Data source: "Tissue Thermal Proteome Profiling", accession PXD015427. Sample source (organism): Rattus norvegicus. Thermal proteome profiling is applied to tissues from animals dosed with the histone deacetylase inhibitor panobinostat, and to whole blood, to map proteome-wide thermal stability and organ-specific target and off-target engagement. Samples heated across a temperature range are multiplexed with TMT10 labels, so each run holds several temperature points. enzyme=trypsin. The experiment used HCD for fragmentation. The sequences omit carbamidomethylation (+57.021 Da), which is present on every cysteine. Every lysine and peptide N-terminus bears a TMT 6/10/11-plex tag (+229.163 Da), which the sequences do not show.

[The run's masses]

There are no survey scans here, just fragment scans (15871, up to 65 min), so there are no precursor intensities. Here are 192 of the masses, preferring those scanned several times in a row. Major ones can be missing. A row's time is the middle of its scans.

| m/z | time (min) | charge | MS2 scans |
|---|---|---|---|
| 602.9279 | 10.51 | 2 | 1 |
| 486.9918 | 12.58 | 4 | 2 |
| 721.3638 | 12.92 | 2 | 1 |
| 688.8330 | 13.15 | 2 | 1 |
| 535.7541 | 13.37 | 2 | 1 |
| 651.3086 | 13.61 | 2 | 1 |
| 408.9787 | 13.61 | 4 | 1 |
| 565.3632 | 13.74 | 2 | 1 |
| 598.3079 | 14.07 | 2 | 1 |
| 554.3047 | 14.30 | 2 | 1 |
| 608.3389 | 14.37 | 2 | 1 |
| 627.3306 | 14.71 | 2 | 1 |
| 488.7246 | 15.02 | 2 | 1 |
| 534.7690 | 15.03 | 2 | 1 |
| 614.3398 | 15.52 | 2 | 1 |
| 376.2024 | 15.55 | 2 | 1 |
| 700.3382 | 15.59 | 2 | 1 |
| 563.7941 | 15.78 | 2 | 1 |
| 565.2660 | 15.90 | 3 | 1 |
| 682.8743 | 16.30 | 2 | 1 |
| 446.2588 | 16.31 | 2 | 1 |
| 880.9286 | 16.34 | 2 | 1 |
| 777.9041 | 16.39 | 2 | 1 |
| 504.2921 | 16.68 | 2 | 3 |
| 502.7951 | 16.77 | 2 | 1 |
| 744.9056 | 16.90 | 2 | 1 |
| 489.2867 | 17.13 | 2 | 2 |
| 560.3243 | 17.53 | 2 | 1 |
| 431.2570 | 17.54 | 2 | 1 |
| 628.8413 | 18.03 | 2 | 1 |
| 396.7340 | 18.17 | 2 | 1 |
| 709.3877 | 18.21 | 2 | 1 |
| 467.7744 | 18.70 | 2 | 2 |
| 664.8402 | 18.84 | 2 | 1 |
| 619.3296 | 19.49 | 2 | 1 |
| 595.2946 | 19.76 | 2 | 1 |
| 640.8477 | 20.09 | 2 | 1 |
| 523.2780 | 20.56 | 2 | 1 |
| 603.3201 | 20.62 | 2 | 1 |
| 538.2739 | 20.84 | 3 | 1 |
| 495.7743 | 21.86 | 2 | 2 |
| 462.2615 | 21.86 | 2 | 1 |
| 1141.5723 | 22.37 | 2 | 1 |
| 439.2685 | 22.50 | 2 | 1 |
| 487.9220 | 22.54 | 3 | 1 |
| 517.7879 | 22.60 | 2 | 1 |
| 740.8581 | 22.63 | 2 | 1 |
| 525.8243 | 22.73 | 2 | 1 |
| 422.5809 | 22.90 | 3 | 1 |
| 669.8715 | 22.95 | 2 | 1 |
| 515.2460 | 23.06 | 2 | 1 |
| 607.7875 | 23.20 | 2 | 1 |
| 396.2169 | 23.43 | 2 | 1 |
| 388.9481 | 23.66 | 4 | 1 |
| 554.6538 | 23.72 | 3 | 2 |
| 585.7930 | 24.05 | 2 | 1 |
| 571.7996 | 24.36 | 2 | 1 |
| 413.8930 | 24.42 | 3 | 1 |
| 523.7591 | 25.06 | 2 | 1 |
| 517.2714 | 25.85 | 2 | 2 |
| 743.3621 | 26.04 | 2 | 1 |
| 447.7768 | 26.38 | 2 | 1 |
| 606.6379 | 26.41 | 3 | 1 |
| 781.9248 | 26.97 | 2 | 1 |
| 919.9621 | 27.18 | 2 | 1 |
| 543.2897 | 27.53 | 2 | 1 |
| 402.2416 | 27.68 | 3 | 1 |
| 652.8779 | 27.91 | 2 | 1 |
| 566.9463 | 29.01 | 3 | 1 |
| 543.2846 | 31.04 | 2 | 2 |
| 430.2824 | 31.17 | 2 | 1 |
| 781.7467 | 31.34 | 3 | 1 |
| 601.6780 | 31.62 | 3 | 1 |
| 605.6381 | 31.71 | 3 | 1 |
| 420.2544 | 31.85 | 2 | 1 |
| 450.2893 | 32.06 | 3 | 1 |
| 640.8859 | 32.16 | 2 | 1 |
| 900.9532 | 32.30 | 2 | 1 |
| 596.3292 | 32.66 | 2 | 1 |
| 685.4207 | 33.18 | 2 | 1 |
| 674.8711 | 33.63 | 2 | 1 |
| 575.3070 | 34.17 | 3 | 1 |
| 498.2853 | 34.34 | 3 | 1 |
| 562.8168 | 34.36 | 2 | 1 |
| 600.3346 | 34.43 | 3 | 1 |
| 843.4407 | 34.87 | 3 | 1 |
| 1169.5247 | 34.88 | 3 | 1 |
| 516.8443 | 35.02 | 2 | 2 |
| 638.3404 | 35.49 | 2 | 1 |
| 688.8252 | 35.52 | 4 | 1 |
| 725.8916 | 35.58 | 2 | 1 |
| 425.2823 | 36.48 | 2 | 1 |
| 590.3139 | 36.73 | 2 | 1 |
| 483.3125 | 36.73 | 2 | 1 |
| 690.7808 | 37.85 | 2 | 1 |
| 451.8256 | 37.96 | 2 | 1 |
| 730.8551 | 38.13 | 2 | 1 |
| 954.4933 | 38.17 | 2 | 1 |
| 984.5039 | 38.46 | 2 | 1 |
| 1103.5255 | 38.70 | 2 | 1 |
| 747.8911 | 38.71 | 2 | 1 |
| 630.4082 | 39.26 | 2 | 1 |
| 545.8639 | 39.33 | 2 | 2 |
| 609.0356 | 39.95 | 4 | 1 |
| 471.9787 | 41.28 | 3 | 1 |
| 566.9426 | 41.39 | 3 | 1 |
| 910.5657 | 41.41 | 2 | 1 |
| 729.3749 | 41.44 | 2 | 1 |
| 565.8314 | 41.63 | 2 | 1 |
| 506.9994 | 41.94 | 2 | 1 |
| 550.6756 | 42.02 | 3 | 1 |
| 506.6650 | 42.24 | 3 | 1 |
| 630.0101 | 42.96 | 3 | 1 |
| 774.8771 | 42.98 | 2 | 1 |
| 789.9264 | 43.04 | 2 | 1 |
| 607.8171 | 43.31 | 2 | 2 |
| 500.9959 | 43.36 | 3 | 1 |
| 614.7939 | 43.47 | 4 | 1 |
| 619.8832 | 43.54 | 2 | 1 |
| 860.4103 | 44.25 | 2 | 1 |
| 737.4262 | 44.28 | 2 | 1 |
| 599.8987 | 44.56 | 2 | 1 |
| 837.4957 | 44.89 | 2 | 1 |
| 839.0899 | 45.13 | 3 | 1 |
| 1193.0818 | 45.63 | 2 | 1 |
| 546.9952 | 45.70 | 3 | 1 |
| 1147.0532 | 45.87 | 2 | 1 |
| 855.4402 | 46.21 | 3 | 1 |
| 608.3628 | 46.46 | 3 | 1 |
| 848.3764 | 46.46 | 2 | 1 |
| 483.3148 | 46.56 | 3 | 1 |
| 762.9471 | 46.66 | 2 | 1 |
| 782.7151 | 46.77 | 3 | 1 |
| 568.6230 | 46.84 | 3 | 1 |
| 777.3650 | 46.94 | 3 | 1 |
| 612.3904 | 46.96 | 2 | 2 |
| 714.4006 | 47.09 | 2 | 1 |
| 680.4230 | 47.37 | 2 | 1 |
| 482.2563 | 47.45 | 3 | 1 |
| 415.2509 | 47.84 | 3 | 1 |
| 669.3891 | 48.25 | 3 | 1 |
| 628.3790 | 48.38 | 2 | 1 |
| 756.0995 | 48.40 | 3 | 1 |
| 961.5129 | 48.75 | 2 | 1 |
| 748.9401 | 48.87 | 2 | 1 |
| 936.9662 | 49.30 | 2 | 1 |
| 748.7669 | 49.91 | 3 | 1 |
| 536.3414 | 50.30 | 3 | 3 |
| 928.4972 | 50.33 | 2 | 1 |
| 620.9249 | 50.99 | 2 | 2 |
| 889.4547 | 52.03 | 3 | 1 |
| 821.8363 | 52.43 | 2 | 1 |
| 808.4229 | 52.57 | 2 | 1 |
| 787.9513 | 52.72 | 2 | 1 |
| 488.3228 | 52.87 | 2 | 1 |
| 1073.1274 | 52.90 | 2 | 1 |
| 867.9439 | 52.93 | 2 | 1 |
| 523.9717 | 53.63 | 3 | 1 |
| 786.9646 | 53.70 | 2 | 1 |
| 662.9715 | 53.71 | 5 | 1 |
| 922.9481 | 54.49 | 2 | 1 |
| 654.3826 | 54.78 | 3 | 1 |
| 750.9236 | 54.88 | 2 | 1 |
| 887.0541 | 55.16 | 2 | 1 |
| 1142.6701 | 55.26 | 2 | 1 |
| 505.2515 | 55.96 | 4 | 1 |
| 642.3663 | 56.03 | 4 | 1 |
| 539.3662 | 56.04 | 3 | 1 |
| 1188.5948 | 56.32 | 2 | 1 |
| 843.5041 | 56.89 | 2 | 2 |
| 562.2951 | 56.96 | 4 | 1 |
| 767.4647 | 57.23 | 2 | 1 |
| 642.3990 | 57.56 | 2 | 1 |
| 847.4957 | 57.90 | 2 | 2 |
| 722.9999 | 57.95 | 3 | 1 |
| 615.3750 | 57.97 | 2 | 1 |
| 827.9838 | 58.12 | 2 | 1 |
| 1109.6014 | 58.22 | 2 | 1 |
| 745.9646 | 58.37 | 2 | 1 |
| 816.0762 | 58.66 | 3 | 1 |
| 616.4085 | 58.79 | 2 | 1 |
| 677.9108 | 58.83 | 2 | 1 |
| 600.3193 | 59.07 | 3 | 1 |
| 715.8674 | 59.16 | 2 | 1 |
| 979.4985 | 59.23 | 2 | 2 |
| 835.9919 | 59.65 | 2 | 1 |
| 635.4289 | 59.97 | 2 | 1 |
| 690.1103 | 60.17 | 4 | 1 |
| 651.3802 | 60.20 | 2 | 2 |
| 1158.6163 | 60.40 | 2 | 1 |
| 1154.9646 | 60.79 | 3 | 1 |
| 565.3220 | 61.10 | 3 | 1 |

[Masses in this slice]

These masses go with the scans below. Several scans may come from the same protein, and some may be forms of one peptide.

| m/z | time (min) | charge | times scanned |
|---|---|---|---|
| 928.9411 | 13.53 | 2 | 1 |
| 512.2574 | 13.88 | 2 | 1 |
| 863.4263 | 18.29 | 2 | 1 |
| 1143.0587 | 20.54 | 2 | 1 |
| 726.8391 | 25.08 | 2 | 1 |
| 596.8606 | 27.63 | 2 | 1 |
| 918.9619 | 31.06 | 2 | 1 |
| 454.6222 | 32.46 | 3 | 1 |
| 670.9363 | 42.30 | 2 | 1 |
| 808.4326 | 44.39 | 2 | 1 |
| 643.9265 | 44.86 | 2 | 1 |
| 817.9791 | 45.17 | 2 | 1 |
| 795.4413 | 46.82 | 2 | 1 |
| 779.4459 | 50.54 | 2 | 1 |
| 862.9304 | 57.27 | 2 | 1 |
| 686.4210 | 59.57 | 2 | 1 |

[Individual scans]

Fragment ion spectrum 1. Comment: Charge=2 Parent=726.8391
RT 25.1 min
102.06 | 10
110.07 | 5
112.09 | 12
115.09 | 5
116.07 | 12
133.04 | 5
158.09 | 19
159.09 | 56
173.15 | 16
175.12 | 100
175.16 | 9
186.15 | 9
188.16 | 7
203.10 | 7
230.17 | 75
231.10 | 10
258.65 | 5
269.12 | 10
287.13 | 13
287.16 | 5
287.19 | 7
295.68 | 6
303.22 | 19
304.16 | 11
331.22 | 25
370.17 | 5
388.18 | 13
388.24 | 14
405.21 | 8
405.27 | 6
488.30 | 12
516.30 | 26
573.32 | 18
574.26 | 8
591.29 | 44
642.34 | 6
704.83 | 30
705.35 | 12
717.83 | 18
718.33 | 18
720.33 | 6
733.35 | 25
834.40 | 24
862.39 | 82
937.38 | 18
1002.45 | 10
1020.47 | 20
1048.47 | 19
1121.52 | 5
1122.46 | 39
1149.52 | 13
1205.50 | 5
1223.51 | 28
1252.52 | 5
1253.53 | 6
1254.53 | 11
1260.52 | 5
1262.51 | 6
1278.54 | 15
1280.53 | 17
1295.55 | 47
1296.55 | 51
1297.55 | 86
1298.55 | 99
Peak identities: y(1) +R = 175.12, y(2) +E = 304.16, y(3) +T = 405.21, y(4) +W = 591.29, y(5) +E = 720.33, y(7) +GC = 937.38, y(9) +GQ = 1122.46, b(1) +T = 331.22, b(2) +G = 388.24, b(3) +Q = 516.30, b(4) +G = 573.32, b(5) +C = 733.35, b(6) +E = 862.39, b(7) +W = 1048.47, b(8) +T = 1149.52, y(1)-NH3 = 158.09, y(2)-NH3 = 287.13, y(3)-NH3 = 388.18, y(4)-NH3 = 574.26, a(1) = 303.22, a(3) = 488.30, a(5) = 705.35, a(6) = 834.40, a(7) = 1020.47, a(8) = 1121.52, precursor-H2O^2 = 717.83, precursor-NH3^2 = 718.33, internal TE-CO = 203.10, internal TE = 231.10, E immonium = 102.06, R-NH3 immonium = 112.09, C(cam) immonium = 133.04, W immonium = 159.09, tag ion = 230.17
Best hit: TGQGCEWTER [99%]
Protein: Sedoheptulokinase (Shpk, A6HGI8)

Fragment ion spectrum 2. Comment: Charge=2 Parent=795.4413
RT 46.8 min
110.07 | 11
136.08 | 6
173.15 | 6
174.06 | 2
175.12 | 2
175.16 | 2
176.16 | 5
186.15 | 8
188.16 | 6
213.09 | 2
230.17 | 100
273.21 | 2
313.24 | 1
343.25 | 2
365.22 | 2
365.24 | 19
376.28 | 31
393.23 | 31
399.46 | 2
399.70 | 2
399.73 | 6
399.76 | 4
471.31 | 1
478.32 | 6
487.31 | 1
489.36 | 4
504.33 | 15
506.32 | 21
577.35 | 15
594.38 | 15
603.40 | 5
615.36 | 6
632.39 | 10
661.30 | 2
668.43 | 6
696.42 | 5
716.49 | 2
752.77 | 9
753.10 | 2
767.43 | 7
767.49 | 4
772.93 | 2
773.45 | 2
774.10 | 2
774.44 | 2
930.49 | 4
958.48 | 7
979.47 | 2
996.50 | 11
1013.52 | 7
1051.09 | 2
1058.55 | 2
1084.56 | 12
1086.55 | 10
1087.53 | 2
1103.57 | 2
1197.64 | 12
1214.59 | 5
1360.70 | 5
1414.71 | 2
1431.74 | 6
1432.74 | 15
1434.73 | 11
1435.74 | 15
Peak identities: y(1) +K = 376.28, y(2) +Q = 504.33, y(3) +Q = 632.39, y(5) +W[Dioxidation]Y = 1013.52, y(6) +A = 1084.56, y(7) +I = 1197.64, b(1) +Y = 393.23, b(2) +I = 506.32, b(3) +A = 577.35, b(5) +W[Dioxidation]Y = 958.48, b(6) +Q = 1086.55, b(7) +Q = 1214.59, y(2)-NH3 = 487.31, y(3)-NH3 = 615.36, y(5)-NH3 = 996.50, a(1) = 365.24, a(2) = 478.32, a(5) = 930.49, a(6) = 1058.55, Y immonium = 136.08, tag ion = 230.17
Best hit: YIAW[Dioxidation]YQQK [60%]; else YLAW[Dioxidation]YQQK [30%]
Leucine and isoleucine cannot be told apart here.
Protein: Ig-like domain-containing protein (B2RZB2)

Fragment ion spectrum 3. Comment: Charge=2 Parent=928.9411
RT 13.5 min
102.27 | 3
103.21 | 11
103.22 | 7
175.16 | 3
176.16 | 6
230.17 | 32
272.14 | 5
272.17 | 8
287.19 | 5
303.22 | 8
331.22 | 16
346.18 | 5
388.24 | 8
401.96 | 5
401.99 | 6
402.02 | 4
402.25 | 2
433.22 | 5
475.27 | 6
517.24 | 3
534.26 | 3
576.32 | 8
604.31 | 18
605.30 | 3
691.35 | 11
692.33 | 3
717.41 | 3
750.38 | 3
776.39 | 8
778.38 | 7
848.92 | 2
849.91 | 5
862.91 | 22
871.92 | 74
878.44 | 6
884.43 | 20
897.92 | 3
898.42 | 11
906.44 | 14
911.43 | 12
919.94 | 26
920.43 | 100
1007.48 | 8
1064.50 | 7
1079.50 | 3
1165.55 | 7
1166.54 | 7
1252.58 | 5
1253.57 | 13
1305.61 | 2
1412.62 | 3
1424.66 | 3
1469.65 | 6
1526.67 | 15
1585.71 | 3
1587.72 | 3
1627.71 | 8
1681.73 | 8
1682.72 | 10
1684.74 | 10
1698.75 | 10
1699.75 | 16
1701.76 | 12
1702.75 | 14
Peak identities: y(3) +GRN = 346.18, y(4) +S = 433.22, y(5) +T = 534.26, y(6) +A = 605.30, y(7) +S = 692.33, y(11) = 1079.50, y(12) +S = 1166.54, y(13) +S = 1253.57, y(15) +SE = 1469.65, y(16) +G = 1526.67, b(1) +T = 331.22, b(2) +G = 388.24, b(3) +S = 475.27, b(4) +E = 604.31, b(5) +S = 691.35, b(6) +S = 778.38, b(7) +Q = 906.44, b(8) +T = 1007.48, b(9) +G = 1064.50, b(10) +T = 1165.55, b(11) +S = 1252.58, b(13) +AT = 1424.66, b(16)^2 +SGR = 862.91, y(2)-NH3 = 272.14, y(5)-NH3 = 517.24, b(12)-H2O = 1305.61, a(1) = 303.22, a(4) = 576.32, a(6) = 750.38, a(7) = 878.44, precursor-H2O^2 = 919.94, precursor-NH3^2 = 920.43, tag ion = 230.17
Best hit: TGSESSQTGTSATSGRN [99%]
Protein: Eukaryotic translation initiation factor 4B (Eif4b, Q5RKG9)

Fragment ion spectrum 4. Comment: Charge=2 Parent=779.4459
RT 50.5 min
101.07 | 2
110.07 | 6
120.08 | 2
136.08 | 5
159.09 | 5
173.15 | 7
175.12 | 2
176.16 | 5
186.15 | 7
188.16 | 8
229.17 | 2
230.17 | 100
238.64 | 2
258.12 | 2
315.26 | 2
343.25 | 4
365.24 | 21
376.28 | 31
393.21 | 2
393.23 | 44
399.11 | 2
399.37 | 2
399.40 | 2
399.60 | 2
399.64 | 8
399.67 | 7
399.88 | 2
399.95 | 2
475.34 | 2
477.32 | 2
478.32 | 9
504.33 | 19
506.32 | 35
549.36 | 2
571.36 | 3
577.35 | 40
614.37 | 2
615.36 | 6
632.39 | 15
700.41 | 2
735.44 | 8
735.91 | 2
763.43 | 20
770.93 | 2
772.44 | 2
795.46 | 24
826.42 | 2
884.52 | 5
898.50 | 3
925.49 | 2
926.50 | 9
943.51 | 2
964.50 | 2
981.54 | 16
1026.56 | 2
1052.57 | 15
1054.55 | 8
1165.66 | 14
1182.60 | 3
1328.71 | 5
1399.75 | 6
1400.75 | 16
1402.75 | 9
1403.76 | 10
Peak identities: y(1) +K = 376.28, y(2) +Q = 504.33, y(3) +Q = 632.39, y(4) +Y = 795.46, y(5) +W = 981.54, y(6) +A = 1052.57, y(7) +I = 1165.66, b(1) +Y = 393.23, b(2) +I = 506.32, b(3) +A = 577.35, b(4) +W = 763.43, b(5) +Y = 926.50, b(6) +Q = 1054.55, y(3)-NH3 = 615.36, y(5)-NH3 = 964.50, a(1) = 365.24, a(2) = 478.32, a(3) = 549.36, a(4) = 735.44, a(5) = 898.50, a(6) = 1026.56, precursor-NH3^2 = 770.93, internal AW = 258.12, Q immonium = 101.07, Y immonium = 136.08, W immonium = 159.09, tag ion = 230.17
Best hit: YIAWYQQK [60%]; else YLAWYQQK [35%]
Leucine and isoleucine cannot be told apart here.
Protein: Ig-like domain-containing protein (B2RZB2)

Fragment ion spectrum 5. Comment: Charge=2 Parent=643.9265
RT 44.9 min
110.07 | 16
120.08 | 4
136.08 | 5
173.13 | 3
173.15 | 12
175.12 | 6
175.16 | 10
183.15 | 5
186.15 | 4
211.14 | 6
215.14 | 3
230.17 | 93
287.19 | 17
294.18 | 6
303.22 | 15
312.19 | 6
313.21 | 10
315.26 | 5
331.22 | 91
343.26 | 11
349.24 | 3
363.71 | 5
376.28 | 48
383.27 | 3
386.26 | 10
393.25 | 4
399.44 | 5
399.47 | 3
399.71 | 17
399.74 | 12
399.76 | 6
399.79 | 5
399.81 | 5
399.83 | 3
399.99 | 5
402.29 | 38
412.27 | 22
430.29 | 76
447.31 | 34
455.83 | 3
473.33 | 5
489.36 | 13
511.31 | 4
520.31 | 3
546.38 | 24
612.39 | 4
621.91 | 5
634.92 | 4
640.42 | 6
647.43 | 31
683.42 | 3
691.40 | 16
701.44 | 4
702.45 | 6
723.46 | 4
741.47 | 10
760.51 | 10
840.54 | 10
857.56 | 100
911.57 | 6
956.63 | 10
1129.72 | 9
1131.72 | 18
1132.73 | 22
Peak identities: y(1) +K = 376.28, y(2) +A = 447.31, y(3) +V = 546.38, y(4) +T = 647.43, y(5) +L = 760.51, y(6) +P = 857.56, y(7) +V = 956.63, b(1) +T = 331.22, b(2) +V = 430.29, b(4) +PL = 640.42, b(5) +T = 741.47, b(6) +V = 840.54, b(7) +A = 911.57, b(2)-H2O = 412.27, b(5)-H2O = 723.46, a(1) = 303.22, a(2) = 402.29, precursor-H2O^2 = 634.92, internal PL-CO = 183.15, internal PL = 211.14, internal LT = 215.14, internal PLT-H2O = 294.18, internal PLT = 312.19, tag ion = 230.17
Best hit: TVPLTVAK [99%]
Protein: Target of EGR1 protein 1 (Toe1, A0A0G2JZE8)

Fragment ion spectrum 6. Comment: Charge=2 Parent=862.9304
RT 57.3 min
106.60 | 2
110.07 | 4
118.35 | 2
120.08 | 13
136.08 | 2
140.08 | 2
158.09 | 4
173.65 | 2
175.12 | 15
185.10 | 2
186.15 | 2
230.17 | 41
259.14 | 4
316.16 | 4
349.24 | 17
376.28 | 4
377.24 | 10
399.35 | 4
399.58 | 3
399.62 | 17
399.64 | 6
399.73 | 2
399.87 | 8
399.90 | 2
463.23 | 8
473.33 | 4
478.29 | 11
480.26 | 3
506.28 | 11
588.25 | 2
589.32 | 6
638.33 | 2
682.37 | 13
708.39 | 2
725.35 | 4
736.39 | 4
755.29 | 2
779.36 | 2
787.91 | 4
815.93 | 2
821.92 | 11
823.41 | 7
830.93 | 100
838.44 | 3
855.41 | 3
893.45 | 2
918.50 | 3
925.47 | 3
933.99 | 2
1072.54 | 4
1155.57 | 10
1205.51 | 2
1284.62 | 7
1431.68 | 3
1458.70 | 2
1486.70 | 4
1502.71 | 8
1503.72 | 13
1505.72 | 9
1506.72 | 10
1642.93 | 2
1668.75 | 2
Peak identities: y(1) +R = 175.12, y(4) +FGT = 480.26, y(6) +GT = 638.33, y(7) +S = 725.35, y(8) +L = 838.44, y(9) +S = 925.47, y(10) +F = 1072.54, b(1) +F = 377.24, b(2) +E = 506.28, y(1)-NH3 = 158.09, y(2)-NH3 = 259.14, y(3)-NH3 = 316.16, y(4)-NH3 = 463.23, y(11)-CH4SO = 1155.57, y(12)-CH4SO = 1284.62, b(3)-CH4SO = 589.32, b(4)-CH4SO = 736.39, b(5)-CH4SO = 823.41, b(11)-H2O = 1431.68, a(1) = 349.24, a(2) = 478.29, precursor-CH4SO^2 = 830.93, F immonium = 120.08, tag ion = 230.17
Best hit: FEM[Oxidation]FSLSGTFGTR [99%]
Protein: Pantetheinase (Vnn1, F7FPD6)

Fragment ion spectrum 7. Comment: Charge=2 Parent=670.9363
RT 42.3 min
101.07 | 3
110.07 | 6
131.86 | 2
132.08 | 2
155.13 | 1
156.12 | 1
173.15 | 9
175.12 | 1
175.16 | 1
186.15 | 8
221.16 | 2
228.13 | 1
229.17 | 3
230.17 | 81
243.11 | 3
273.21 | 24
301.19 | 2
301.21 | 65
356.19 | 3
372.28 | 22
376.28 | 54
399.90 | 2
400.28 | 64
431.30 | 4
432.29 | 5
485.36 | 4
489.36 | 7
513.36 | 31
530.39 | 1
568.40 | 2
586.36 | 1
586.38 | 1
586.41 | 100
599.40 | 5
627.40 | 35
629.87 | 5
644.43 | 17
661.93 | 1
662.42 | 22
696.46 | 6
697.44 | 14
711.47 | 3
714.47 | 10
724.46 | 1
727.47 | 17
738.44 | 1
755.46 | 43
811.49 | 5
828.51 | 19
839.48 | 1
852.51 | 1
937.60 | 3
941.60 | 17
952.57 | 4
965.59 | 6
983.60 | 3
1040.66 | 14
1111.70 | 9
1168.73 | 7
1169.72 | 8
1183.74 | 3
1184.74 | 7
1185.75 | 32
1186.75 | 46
Peak identities: y(1) +K = 376.28, y(2) +L = 489.36, y(3) +P = 586.41, y(4) +Q = 714.47, y(5) +N = 828.51, y(6) +L = 941.60, y(7) +V = 1040.66, b(1) +A = 301.21, b(2) +V = 400.28, b(3) +L = 513.36, b(4) +N = 627.40, b(5) +Q = 755.46, b(6) +P = 852.51, b(7) +L = 965.59, y(3)-H2O = 568.40, y(4)-H2O = 696.46, y(4)-NH3 = 697.44, y(5)-NH3 = 811.49, b(5)-NH3 = 738.44, a(1) = 273.21, a(2) = 372.28, a(3) = 485.36, a(4) = 599.40, a(5) = 727.47, a(7) = 937.60, precursor-H2O^2 = 661.93, precursor-NH3^2 = 662.42, internal LN = 228.13, internal NQ = 243.11, internal LNQ = 356.19, Q immonium = 101.07, tag ion = 230.17
Best hit: AVLNQPLK [99%]
Protein: SEC24 homolog D, COPII coat complex component (ENSRNOG00000070921, A0A8I6AII2)

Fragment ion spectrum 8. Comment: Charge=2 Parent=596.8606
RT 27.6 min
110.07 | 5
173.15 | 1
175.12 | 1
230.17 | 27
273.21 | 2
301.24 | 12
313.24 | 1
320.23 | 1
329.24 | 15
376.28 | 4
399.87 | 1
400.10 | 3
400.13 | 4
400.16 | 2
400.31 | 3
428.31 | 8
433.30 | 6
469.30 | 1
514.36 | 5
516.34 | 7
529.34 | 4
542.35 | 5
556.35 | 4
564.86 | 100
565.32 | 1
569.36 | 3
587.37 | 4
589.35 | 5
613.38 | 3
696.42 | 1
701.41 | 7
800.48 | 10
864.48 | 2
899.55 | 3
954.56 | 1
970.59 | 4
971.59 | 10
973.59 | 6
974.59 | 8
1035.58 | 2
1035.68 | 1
Peak identities: y(1) +K = 376.28, y(2) +G = 433.30, y(6) = 864.48, b(1) +V = 329.24, b(2) +V = 428.31, b(3) +N = 542.35, b(4) +A = 613.38, y(3)-CH4SO = 516.34, y(4)-CH4SO = 587.37, y(5)-CH4SO = 701.41, y(6)-CH4SO = 800.48, b(5)-CH4SO = 696.42, a(1) = 301.24, a(2) = 400.31, a(3) = 514.36, precursor-CH4SO^2 = 564.86, tag ion = 230.17
Best hit: VVNAM[Oxidation]GK [99%]
Protein: LIM and senescent cell antigen-like-containing domain protein (Lims1, A0A8I5ZKY9)

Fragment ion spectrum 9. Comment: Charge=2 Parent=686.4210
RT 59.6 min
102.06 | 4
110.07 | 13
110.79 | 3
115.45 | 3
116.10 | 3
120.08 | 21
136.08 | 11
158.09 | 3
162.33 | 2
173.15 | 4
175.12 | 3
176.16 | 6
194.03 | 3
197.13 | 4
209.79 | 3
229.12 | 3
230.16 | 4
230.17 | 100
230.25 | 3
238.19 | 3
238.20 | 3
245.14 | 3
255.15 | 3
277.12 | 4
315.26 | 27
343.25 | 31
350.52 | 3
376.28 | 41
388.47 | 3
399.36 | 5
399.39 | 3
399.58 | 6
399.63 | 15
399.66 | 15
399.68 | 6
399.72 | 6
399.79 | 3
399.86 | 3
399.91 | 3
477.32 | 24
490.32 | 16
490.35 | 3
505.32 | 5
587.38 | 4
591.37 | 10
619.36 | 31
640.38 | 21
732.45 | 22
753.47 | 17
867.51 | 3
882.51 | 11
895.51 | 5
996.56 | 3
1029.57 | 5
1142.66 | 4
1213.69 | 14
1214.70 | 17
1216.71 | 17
Peak identities: y(1) +K = 376.28, y(2) +T = 477.32, y(3) +Y = 640.38, y(4) +L = 753.47, y(5) +E = 882.51, y(6) +F = 1029.57, b(1) +L = 343.25, b(2) +F = 490.32, b(3) +E = 619.36, b(4) +L = 732.45, b(5) +Y = 895.51, b(6) +T = 996.56, a(1) = 315.26, a(3) = 591.37, a(5) = 867.51, internal FE = 277.12, E immonium = 102.06, F immonium = 120.08, Y immonium = 136.08, tag ion = 230.17
Best hit: LFELYTK [99%]
Protein: Putative E3 ubiquitin-protein ligase UBR7 (Ubr7, F7F1G3)

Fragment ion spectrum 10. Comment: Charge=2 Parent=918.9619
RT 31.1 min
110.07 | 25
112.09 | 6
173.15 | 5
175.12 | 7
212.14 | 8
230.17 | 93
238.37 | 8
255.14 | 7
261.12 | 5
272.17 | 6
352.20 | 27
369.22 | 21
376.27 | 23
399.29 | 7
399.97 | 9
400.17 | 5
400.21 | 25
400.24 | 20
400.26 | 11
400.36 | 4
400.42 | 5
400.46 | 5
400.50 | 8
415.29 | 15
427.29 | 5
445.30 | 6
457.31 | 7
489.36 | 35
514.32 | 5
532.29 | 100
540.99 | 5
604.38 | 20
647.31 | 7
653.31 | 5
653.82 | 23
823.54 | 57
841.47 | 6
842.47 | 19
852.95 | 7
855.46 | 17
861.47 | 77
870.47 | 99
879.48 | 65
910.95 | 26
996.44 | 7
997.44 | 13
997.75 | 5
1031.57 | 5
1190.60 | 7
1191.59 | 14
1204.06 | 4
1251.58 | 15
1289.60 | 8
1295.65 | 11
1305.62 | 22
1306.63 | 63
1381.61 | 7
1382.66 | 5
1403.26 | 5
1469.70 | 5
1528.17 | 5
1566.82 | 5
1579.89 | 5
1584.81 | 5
Peak identities: y(1) +R = 175.12, y(2) +P = 272.17, y(3) +P = 369.22, y(4) +Y = 532.29, y(5) +D = 647.31, y(8) +SFD = 996.44, b(2) +AR = 457.31, b(6) = 841.47, b(9) +SFD = 1190.60, b(10) +D = 1305.62, b(10)^2 = 653.31, y(2)-NH3 = 255.14, y(3)-NH3 = 352.20, R-NH3 immonium = 112.09, tag ion = 230.17
Best hit: ARPATDSFDDYPPR [99%]
Protein: Eukaryotic translation initiation factor 4B (Eif4b, Q5RKG9)

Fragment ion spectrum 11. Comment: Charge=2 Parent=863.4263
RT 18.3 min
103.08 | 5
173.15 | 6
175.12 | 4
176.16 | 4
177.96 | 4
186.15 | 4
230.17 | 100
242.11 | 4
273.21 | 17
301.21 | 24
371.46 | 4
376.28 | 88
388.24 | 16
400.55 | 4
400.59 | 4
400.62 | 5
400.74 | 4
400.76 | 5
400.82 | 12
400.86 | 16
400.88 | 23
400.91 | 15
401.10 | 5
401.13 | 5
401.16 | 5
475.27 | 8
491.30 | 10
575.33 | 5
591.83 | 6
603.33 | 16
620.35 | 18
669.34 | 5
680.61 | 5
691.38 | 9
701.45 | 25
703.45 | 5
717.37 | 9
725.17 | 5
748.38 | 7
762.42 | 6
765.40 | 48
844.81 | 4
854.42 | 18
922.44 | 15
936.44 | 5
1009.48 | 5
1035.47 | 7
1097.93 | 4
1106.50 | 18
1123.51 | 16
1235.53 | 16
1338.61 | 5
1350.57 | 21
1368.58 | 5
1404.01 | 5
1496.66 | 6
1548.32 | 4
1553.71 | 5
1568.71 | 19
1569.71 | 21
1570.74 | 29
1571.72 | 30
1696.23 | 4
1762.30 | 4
Peak identities: y(1) +K = 376.28, y(2) +D = 491.30, y(3) +E = 620.35, y(4) +A = 691.38, y(5) +A = 762.42, y(6) +C = 922.44, y(7) +S = 1009.48, y(8) +N = 1123.51, y(10) +SQ = 1338.61, b(1) +A = 301.21, b(2) +S = 388.24, b(3) +S = 475.27, b(4) +Q = 603.33, b(5) +N = 717.37, b(8) +SCA = 1035.47, b(9) +A = 1106.50, b(10) +E = 1235.53, b(11) +D = 1350.57, a(1) = 273.21, a(4) = 575.33, precursor-H2O^2 = 854.42, tag ion = 230.17
Best hit: ASSQNSCAAEDK [99%]
Protein: Glycine amidinotransferase, mitochondrial (Gatm, P50442)

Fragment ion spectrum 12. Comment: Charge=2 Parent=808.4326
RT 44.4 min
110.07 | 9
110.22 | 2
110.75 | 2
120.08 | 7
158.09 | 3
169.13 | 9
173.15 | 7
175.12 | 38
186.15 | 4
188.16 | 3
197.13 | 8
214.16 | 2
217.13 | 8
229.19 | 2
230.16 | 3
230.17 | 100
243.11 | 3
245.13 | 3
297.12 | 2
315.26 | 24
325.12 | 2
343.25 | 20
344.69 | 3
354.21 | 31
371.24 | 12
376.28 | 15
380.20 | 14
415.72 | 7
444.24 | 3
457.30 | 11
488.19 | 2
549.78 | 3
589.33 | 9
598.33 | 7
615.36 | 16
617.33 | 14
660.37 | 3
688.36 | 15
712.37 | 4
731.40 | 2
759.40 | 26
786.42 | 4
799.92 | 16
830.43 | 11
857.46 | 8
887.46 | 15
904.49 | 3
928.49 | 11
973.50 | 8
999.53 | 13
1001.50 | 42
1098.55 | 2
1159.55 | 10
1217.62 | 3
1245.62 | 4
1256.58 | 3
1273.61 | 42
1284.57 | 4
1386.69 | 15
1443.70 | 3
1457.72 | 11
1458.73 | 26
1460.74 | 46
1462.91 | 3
Peak identities: y(1) +R = 175.12, y(3) +PV = 371.24, y(5) +PF = 615.36, y(7) +GN = 786.42, y(8) +A = 857.46, y(9) +A = 928.49, y(10) +A = 999.53, y(11) +C = 1159.55, y(12) +N = 1273.61, b(1) +I = 343.25, b(2) +N = 457.30, b(3) +C = 617.33, b(4) +A = 688.36, b(5) +A = 759.40, b(6) +A = 830.43, b(7) +G = 887.46, b(8) +N = 1001.50, b(9) +P = 1098.55, b(10) +F = 1245.62, y(1)-NH3 = 158.09, y(3)-NH3 = 354.21, y(5)-NH3 = 598.33, y(6)-NH3 = 712.37, y(12)-NH3 = 1256.58, a(1) = 315.26, a(3) = 589.33, a(4) = 660.37, a(5) = 731.40, a(8) = 973.50, a(10) = 1217.62, precursor-NH3^2 = 799.92, internal PV-CO = 169.13, internal PV = 197.13, internal PF-CO = 217.13, internal AGN = 243.11, internal PF = 245.13, F immonium = 120.08, tag ion = 230.17
Best hit: INCAAAGNPFPVR [99%]
Protein: Tyrosine-protein kinase receptor Tie-1 (Tie1, B5DFD6)

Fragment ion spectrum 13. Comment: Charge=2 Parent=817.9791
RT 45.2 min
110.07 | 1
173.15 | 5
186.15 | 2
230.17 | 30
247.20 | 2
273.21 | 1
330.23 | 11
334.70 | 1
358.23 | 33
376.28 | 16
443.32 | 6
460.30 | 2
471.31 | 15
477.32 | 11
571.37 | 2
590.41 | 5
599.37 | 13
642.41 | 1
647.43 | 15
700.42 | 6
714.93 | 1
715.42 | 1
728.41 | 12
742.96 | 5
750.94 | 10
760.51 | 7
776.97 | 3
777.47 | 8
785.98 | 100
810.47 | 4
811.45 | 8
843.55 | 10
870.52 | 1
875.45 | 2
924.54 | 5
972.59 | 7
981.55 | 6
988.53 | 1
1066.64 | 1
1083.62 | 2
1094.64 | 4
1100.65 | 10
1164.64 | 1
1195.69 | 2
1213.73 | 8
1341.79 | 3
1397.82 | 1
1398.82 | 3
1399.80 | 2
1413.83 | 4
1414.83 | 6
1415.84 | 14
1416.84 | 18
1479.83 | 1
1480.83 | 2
Peak identities: y(1) +K = 376.28, y(2) +T = 477.32, y(3) +L = 590.41, y(4) +G = 647.43, y(5) +L = 760.51, y(8) +QEM[Oxidation] = 1164.64, b(1) +Q = 358.23, b(2) +I = 471.31, b(3) +Q = 599.37, b(4) +E = 728.41, b(5) +M[Oxidation] = 875.45, b(6) +L = 988.53, y(2)-NH3 = 460.30, y(6)-CH4SO = 843.55, y(7)-CH4SO = 972.59, y(8)-CH4SO = 1100.65, y(9)-CH4SO = 1213.73, b(5)-CH4SO = 811.45, b(6)-CH4SO = 924.54, b(7)-CH4SO = 981.55, b(8)-CH4SO = 1094.64, b(9)-CH4SO = 1195.69, a(1) = 330.23, a(2) = 443.32, a(3) = 571.37, a(4) = 700.42, precursor-CH4SO^2 = 785.98, tag ion = 230.17
Best hit: QIQEM[Oxidation]LGLTK [99%]
Protein: Protein transport protein SEC23 (Sec23b, A0A8I5ZKS5)

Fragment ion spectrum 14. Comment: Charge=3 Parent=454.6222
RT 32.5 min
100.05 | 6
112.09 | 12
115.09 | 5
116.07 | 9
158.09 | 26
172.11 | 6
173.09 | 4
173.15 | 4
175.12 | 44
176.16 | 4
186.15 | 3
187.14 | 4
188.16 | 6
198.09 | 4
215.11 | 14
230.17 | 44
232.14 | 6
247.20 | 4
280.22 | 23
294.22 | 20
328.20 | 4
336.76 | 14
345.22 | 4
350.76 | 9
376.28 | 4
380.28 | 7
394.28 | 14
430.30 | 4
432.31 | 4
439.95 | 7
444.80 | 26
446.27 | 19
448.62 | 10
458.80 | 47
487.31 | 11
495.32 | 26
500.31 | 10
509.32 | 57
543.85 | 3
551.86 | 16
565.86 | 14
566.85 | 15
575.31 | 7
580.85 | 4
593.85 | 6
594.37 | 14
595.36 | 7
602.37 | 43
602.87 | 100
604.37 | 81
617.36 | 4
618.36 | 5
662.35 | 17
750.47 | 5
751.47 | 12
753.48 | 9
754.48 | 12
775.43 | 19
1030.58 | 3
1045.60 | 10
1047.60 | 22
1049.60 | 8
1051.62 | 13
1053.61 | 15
Peak identities: y(1) +R = 175.12, y(2) +G = 232.14, y(3) +L = 345.22, y(4) +T = 446.27, y(5) +E = 575.31, y(6) +S = 662.35, y(7) +L = 775.43, b(1)^2 +K = 294.22, b(2)^2 +L = 350.76, b(3)^2 +S = 394.28, b(4)^2 +E = 458.80, b(5)^2 +T = 509.32, b(6)^2 +L = 565.86, b(7)^2 +G = 594.37, y(1)-NH3 = 158.09, y(2)-NH3 = 215.11, y(3)-NH3 = 328.20, b(5)-H2O^2 = 500.31, precursor-H2O^3 = 448.62, R-NH3 immonium = 112.09, tag ion = 230.17
Best hit: KLSETLGR [99%]
Protein: LIM and senescent cell antigen-like-containing domain protein (Lims1, A0A8I5ZKY9)

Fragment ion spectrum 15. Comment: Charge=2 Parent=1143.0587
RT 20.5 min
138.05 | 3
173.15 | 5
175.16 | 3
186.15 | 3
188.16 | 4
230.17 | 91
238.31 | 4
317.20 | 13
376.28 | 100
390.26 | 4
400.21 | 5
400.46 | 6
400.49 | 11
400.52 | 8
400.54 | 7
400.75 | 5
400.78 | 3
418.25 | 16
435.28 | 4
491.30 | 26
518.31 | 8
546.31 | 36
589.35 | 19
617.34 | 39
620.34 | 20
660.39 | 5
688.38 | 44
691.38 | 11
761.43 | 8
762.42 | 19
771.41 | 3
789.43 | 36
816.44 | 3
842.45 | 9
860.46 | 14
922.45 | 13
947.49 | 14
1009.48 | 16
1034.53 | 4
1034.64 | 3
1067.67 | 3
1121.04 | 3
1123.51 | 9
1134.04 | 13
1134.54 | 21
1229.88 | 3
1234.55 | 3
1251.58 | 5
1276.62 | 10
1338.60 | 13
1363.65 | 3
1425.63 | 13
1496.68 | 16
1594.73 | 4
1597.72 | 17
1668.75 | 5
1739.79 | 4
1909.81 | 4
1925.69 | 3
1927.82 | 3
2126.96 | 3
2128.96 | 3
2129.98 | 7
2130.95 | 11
Against scan 11, the neutral mass is about 559.26 Da heavier. Recurring here: that scan's y(2), y(3), y(4), y(5), y(6), y(7), y(8) and y(10). Shifted by that mass: scan 11's b(1) to 860.46 (b(7) here), b(2) to 947.49 (b(8) here), b(3) to 1034.53 (b(9) here), b(5) to 1276.62 (b(11) here), b(8) to 1594.73 (b(14) here).
Peak identities: y(1) +K = 376.28, y(2) +D = 491.30, y(3) +E = 620.34, y(4) +A = 691.38, y(5) +A = 762.42, y(6) +C = 922.45, y(7) +S = 1009.48, y(8) +N = 1123.51, y(9) +Q = 1251.58, y(10) +S = 1338.60, y(11) +S = 1425.63, y(12) +A = 1496.68, y(13) +T = 1597.72, y(14) +A = 1668.75, y(15) +A = 1739.79, b(1) +S = 317.20, b(2) +T = 418.25, b(3) +Q = 546.31, b(4) +A = 617.34, b(5) +A = 688.38, b(6) +T = 789.43, b(7) +A = 860.46, b(8) +S = 947.49, b(9) +S = 1034.53, b(11) +QN = 1276.62, b(12) +S = 1363.65, b(14) +CA = 1594.73, b(17) +AED = 1909.81, y(9)-NH3 = 1234.55, b(6)-H2O = 771.41, b(7)-H2O = 842.45, a(2) = 390.26, a(3) = 518.31, a(4) = 589.35, a(5) = 660.39, a(6) = 761.43, precursor-H2O^2 = 1134.04, precursor-NH3^2 = 1134.54, tag ion = 230.17
Best hit: STQAATASSQNSCAAEDK [99%]
Protein: Glycine amidinotransferase, mitochondrial (Gatm, P50442)

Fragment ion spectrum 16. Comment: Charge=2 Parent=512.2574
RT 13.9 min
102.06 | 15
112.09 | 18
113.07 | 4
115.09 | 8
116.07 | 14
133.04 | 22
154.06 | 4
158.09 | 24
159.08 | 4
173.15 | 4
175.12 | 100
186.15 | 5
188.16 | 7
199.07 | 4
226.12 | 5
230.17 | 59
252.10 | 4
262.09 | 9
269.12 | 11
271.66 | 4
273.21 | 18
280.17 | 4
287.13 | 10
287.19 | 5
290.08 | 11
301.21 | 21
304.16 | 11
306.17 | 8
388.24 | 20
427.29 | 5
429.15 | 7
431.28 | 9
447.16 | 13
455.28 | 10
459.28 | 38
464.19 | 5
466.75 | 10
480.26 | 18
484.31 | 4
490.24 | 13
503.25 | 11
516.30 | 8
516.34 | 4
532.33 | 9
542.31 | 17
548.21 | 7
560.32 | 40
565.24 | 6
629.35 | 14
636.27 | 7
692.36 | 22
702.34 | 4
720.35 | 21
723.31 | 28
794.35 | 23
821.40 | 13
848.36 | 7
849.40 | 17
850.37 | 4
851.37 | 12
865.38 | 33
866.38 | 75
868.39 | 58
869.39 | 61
Peak identities: y(1) +R = 175.12, y(2) +E = 304.16, y(3) +C = 464.19, y(4) +T = 565.24, y(5) +A = 636.27, y(6) +S = 723.31, b(1) +A = 301.21, b(2) +S = 388.24, b(3) +A = 459.28, b(4) +T = 560.32, b(5) +C = 720.35, b(6) +E = 849.40, y(1)-NH3 = 158.09, y(2)-NH3 = 287.13, y(3)-NH3 = 447.16, y(4)-NH3 = 548.21, b(4)-H2O = 542.31, b(5)-H2O = 702.34, a(1) = 273.21, a(3) = 431.28, a(4) = 532.33, a(5) = 692.36, a(6) = 821.40, precursor-H2O^2 = 503.25, E immonium = 102.06, R-NH3 immonium = 112.09, C(cam) immonium = 133.04, tag ion = 230.17
Best hit: ASATCER [99%]
Protein: LIM and senescent cell antigen-like-containing domain protein (Lims1, A0A8I5ZKY9)

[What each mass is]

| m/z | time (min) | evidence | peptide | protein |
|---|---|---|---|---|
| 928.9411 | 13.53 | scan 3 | TGSESSQTGTSATSGRN | Eif4b |
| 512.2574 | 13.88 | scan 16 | ASATCER | Lims1 |
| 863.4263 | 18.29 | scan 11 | ASSQNSCAAEDK | Gatm |
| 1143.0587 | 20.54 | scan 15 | STQAATASSQNSCAAEDK | Gatm |
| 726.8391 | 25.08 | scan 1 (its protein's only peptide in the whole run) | TGQGCEWTER | Shpk (rests on one peptide) |
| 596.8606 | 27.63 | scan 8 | VVNAM[Oxidation]GK | Lims1 |
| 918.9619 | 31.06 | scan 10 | ARPATDSFDDYPPR | Eif4b |
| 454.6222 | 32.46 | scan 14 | KLSETLGR | Lims1 |
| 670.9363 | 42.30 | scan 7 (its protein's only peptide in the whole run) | AVLNQPLK | SEC24 homolog D, COPII coat complex component (A0A8I6AII2) (rests on one peptide) |
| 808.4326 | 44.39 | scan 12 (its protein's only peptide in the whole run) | INCAAAGNPFPVR | Tie1 (rests on one peptide) |
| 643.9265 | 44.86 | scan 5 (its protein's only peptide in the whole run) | TVPLTVAK | Toe1 (rests on one peptide) |
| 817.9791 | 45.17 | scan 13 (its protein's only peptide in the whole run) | QIQEM[Oxidation]LGLTK | Sec23b (rests on one peptide) |
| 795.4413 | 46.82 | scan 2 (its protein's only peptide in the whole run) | YIAW[Dioxidation]YQQK (I or L uncertain) | Ig-like domain-containing protein (B2RZB2) (rests on one peptide) |
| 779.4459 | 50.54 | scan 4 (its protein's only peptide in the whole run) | YIAWYQQK (I or L uncertain) | Ig-like domain-containing protein (B2RZB2) (rests on one peptide) |
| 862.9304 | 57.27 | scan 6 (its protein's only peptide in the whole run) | FEM[Oxidation]FSLSGTFGTR | Vnn1 (rests on one peptide) |
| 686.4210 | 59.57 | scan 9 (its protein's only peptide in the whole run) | LFELYTK | Ubr7 (rests on one peptide) |

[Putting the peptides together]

- Scans 3 and 10: 2 peptides of Eukaryotic translation initiation factor 4B (Eif4b, Q5RKG9). These scans cover residues 201-214 and 420-436 of its 611 residues.
- Scans 8, 14 and 16: 3 peptides of LIM and senescent cell antigen-like-containing domain protein (Lims1, A0A8I5ZKY9). These scans cover residues 77-83, 275-281 and 388-395 of its 396 residues.
- Scans 11 and 15: 2 peptides of Glycine amidinotransferase, mitochondrial (Gatm, P50442). These scans cover residues 38-55 of its 423 residues.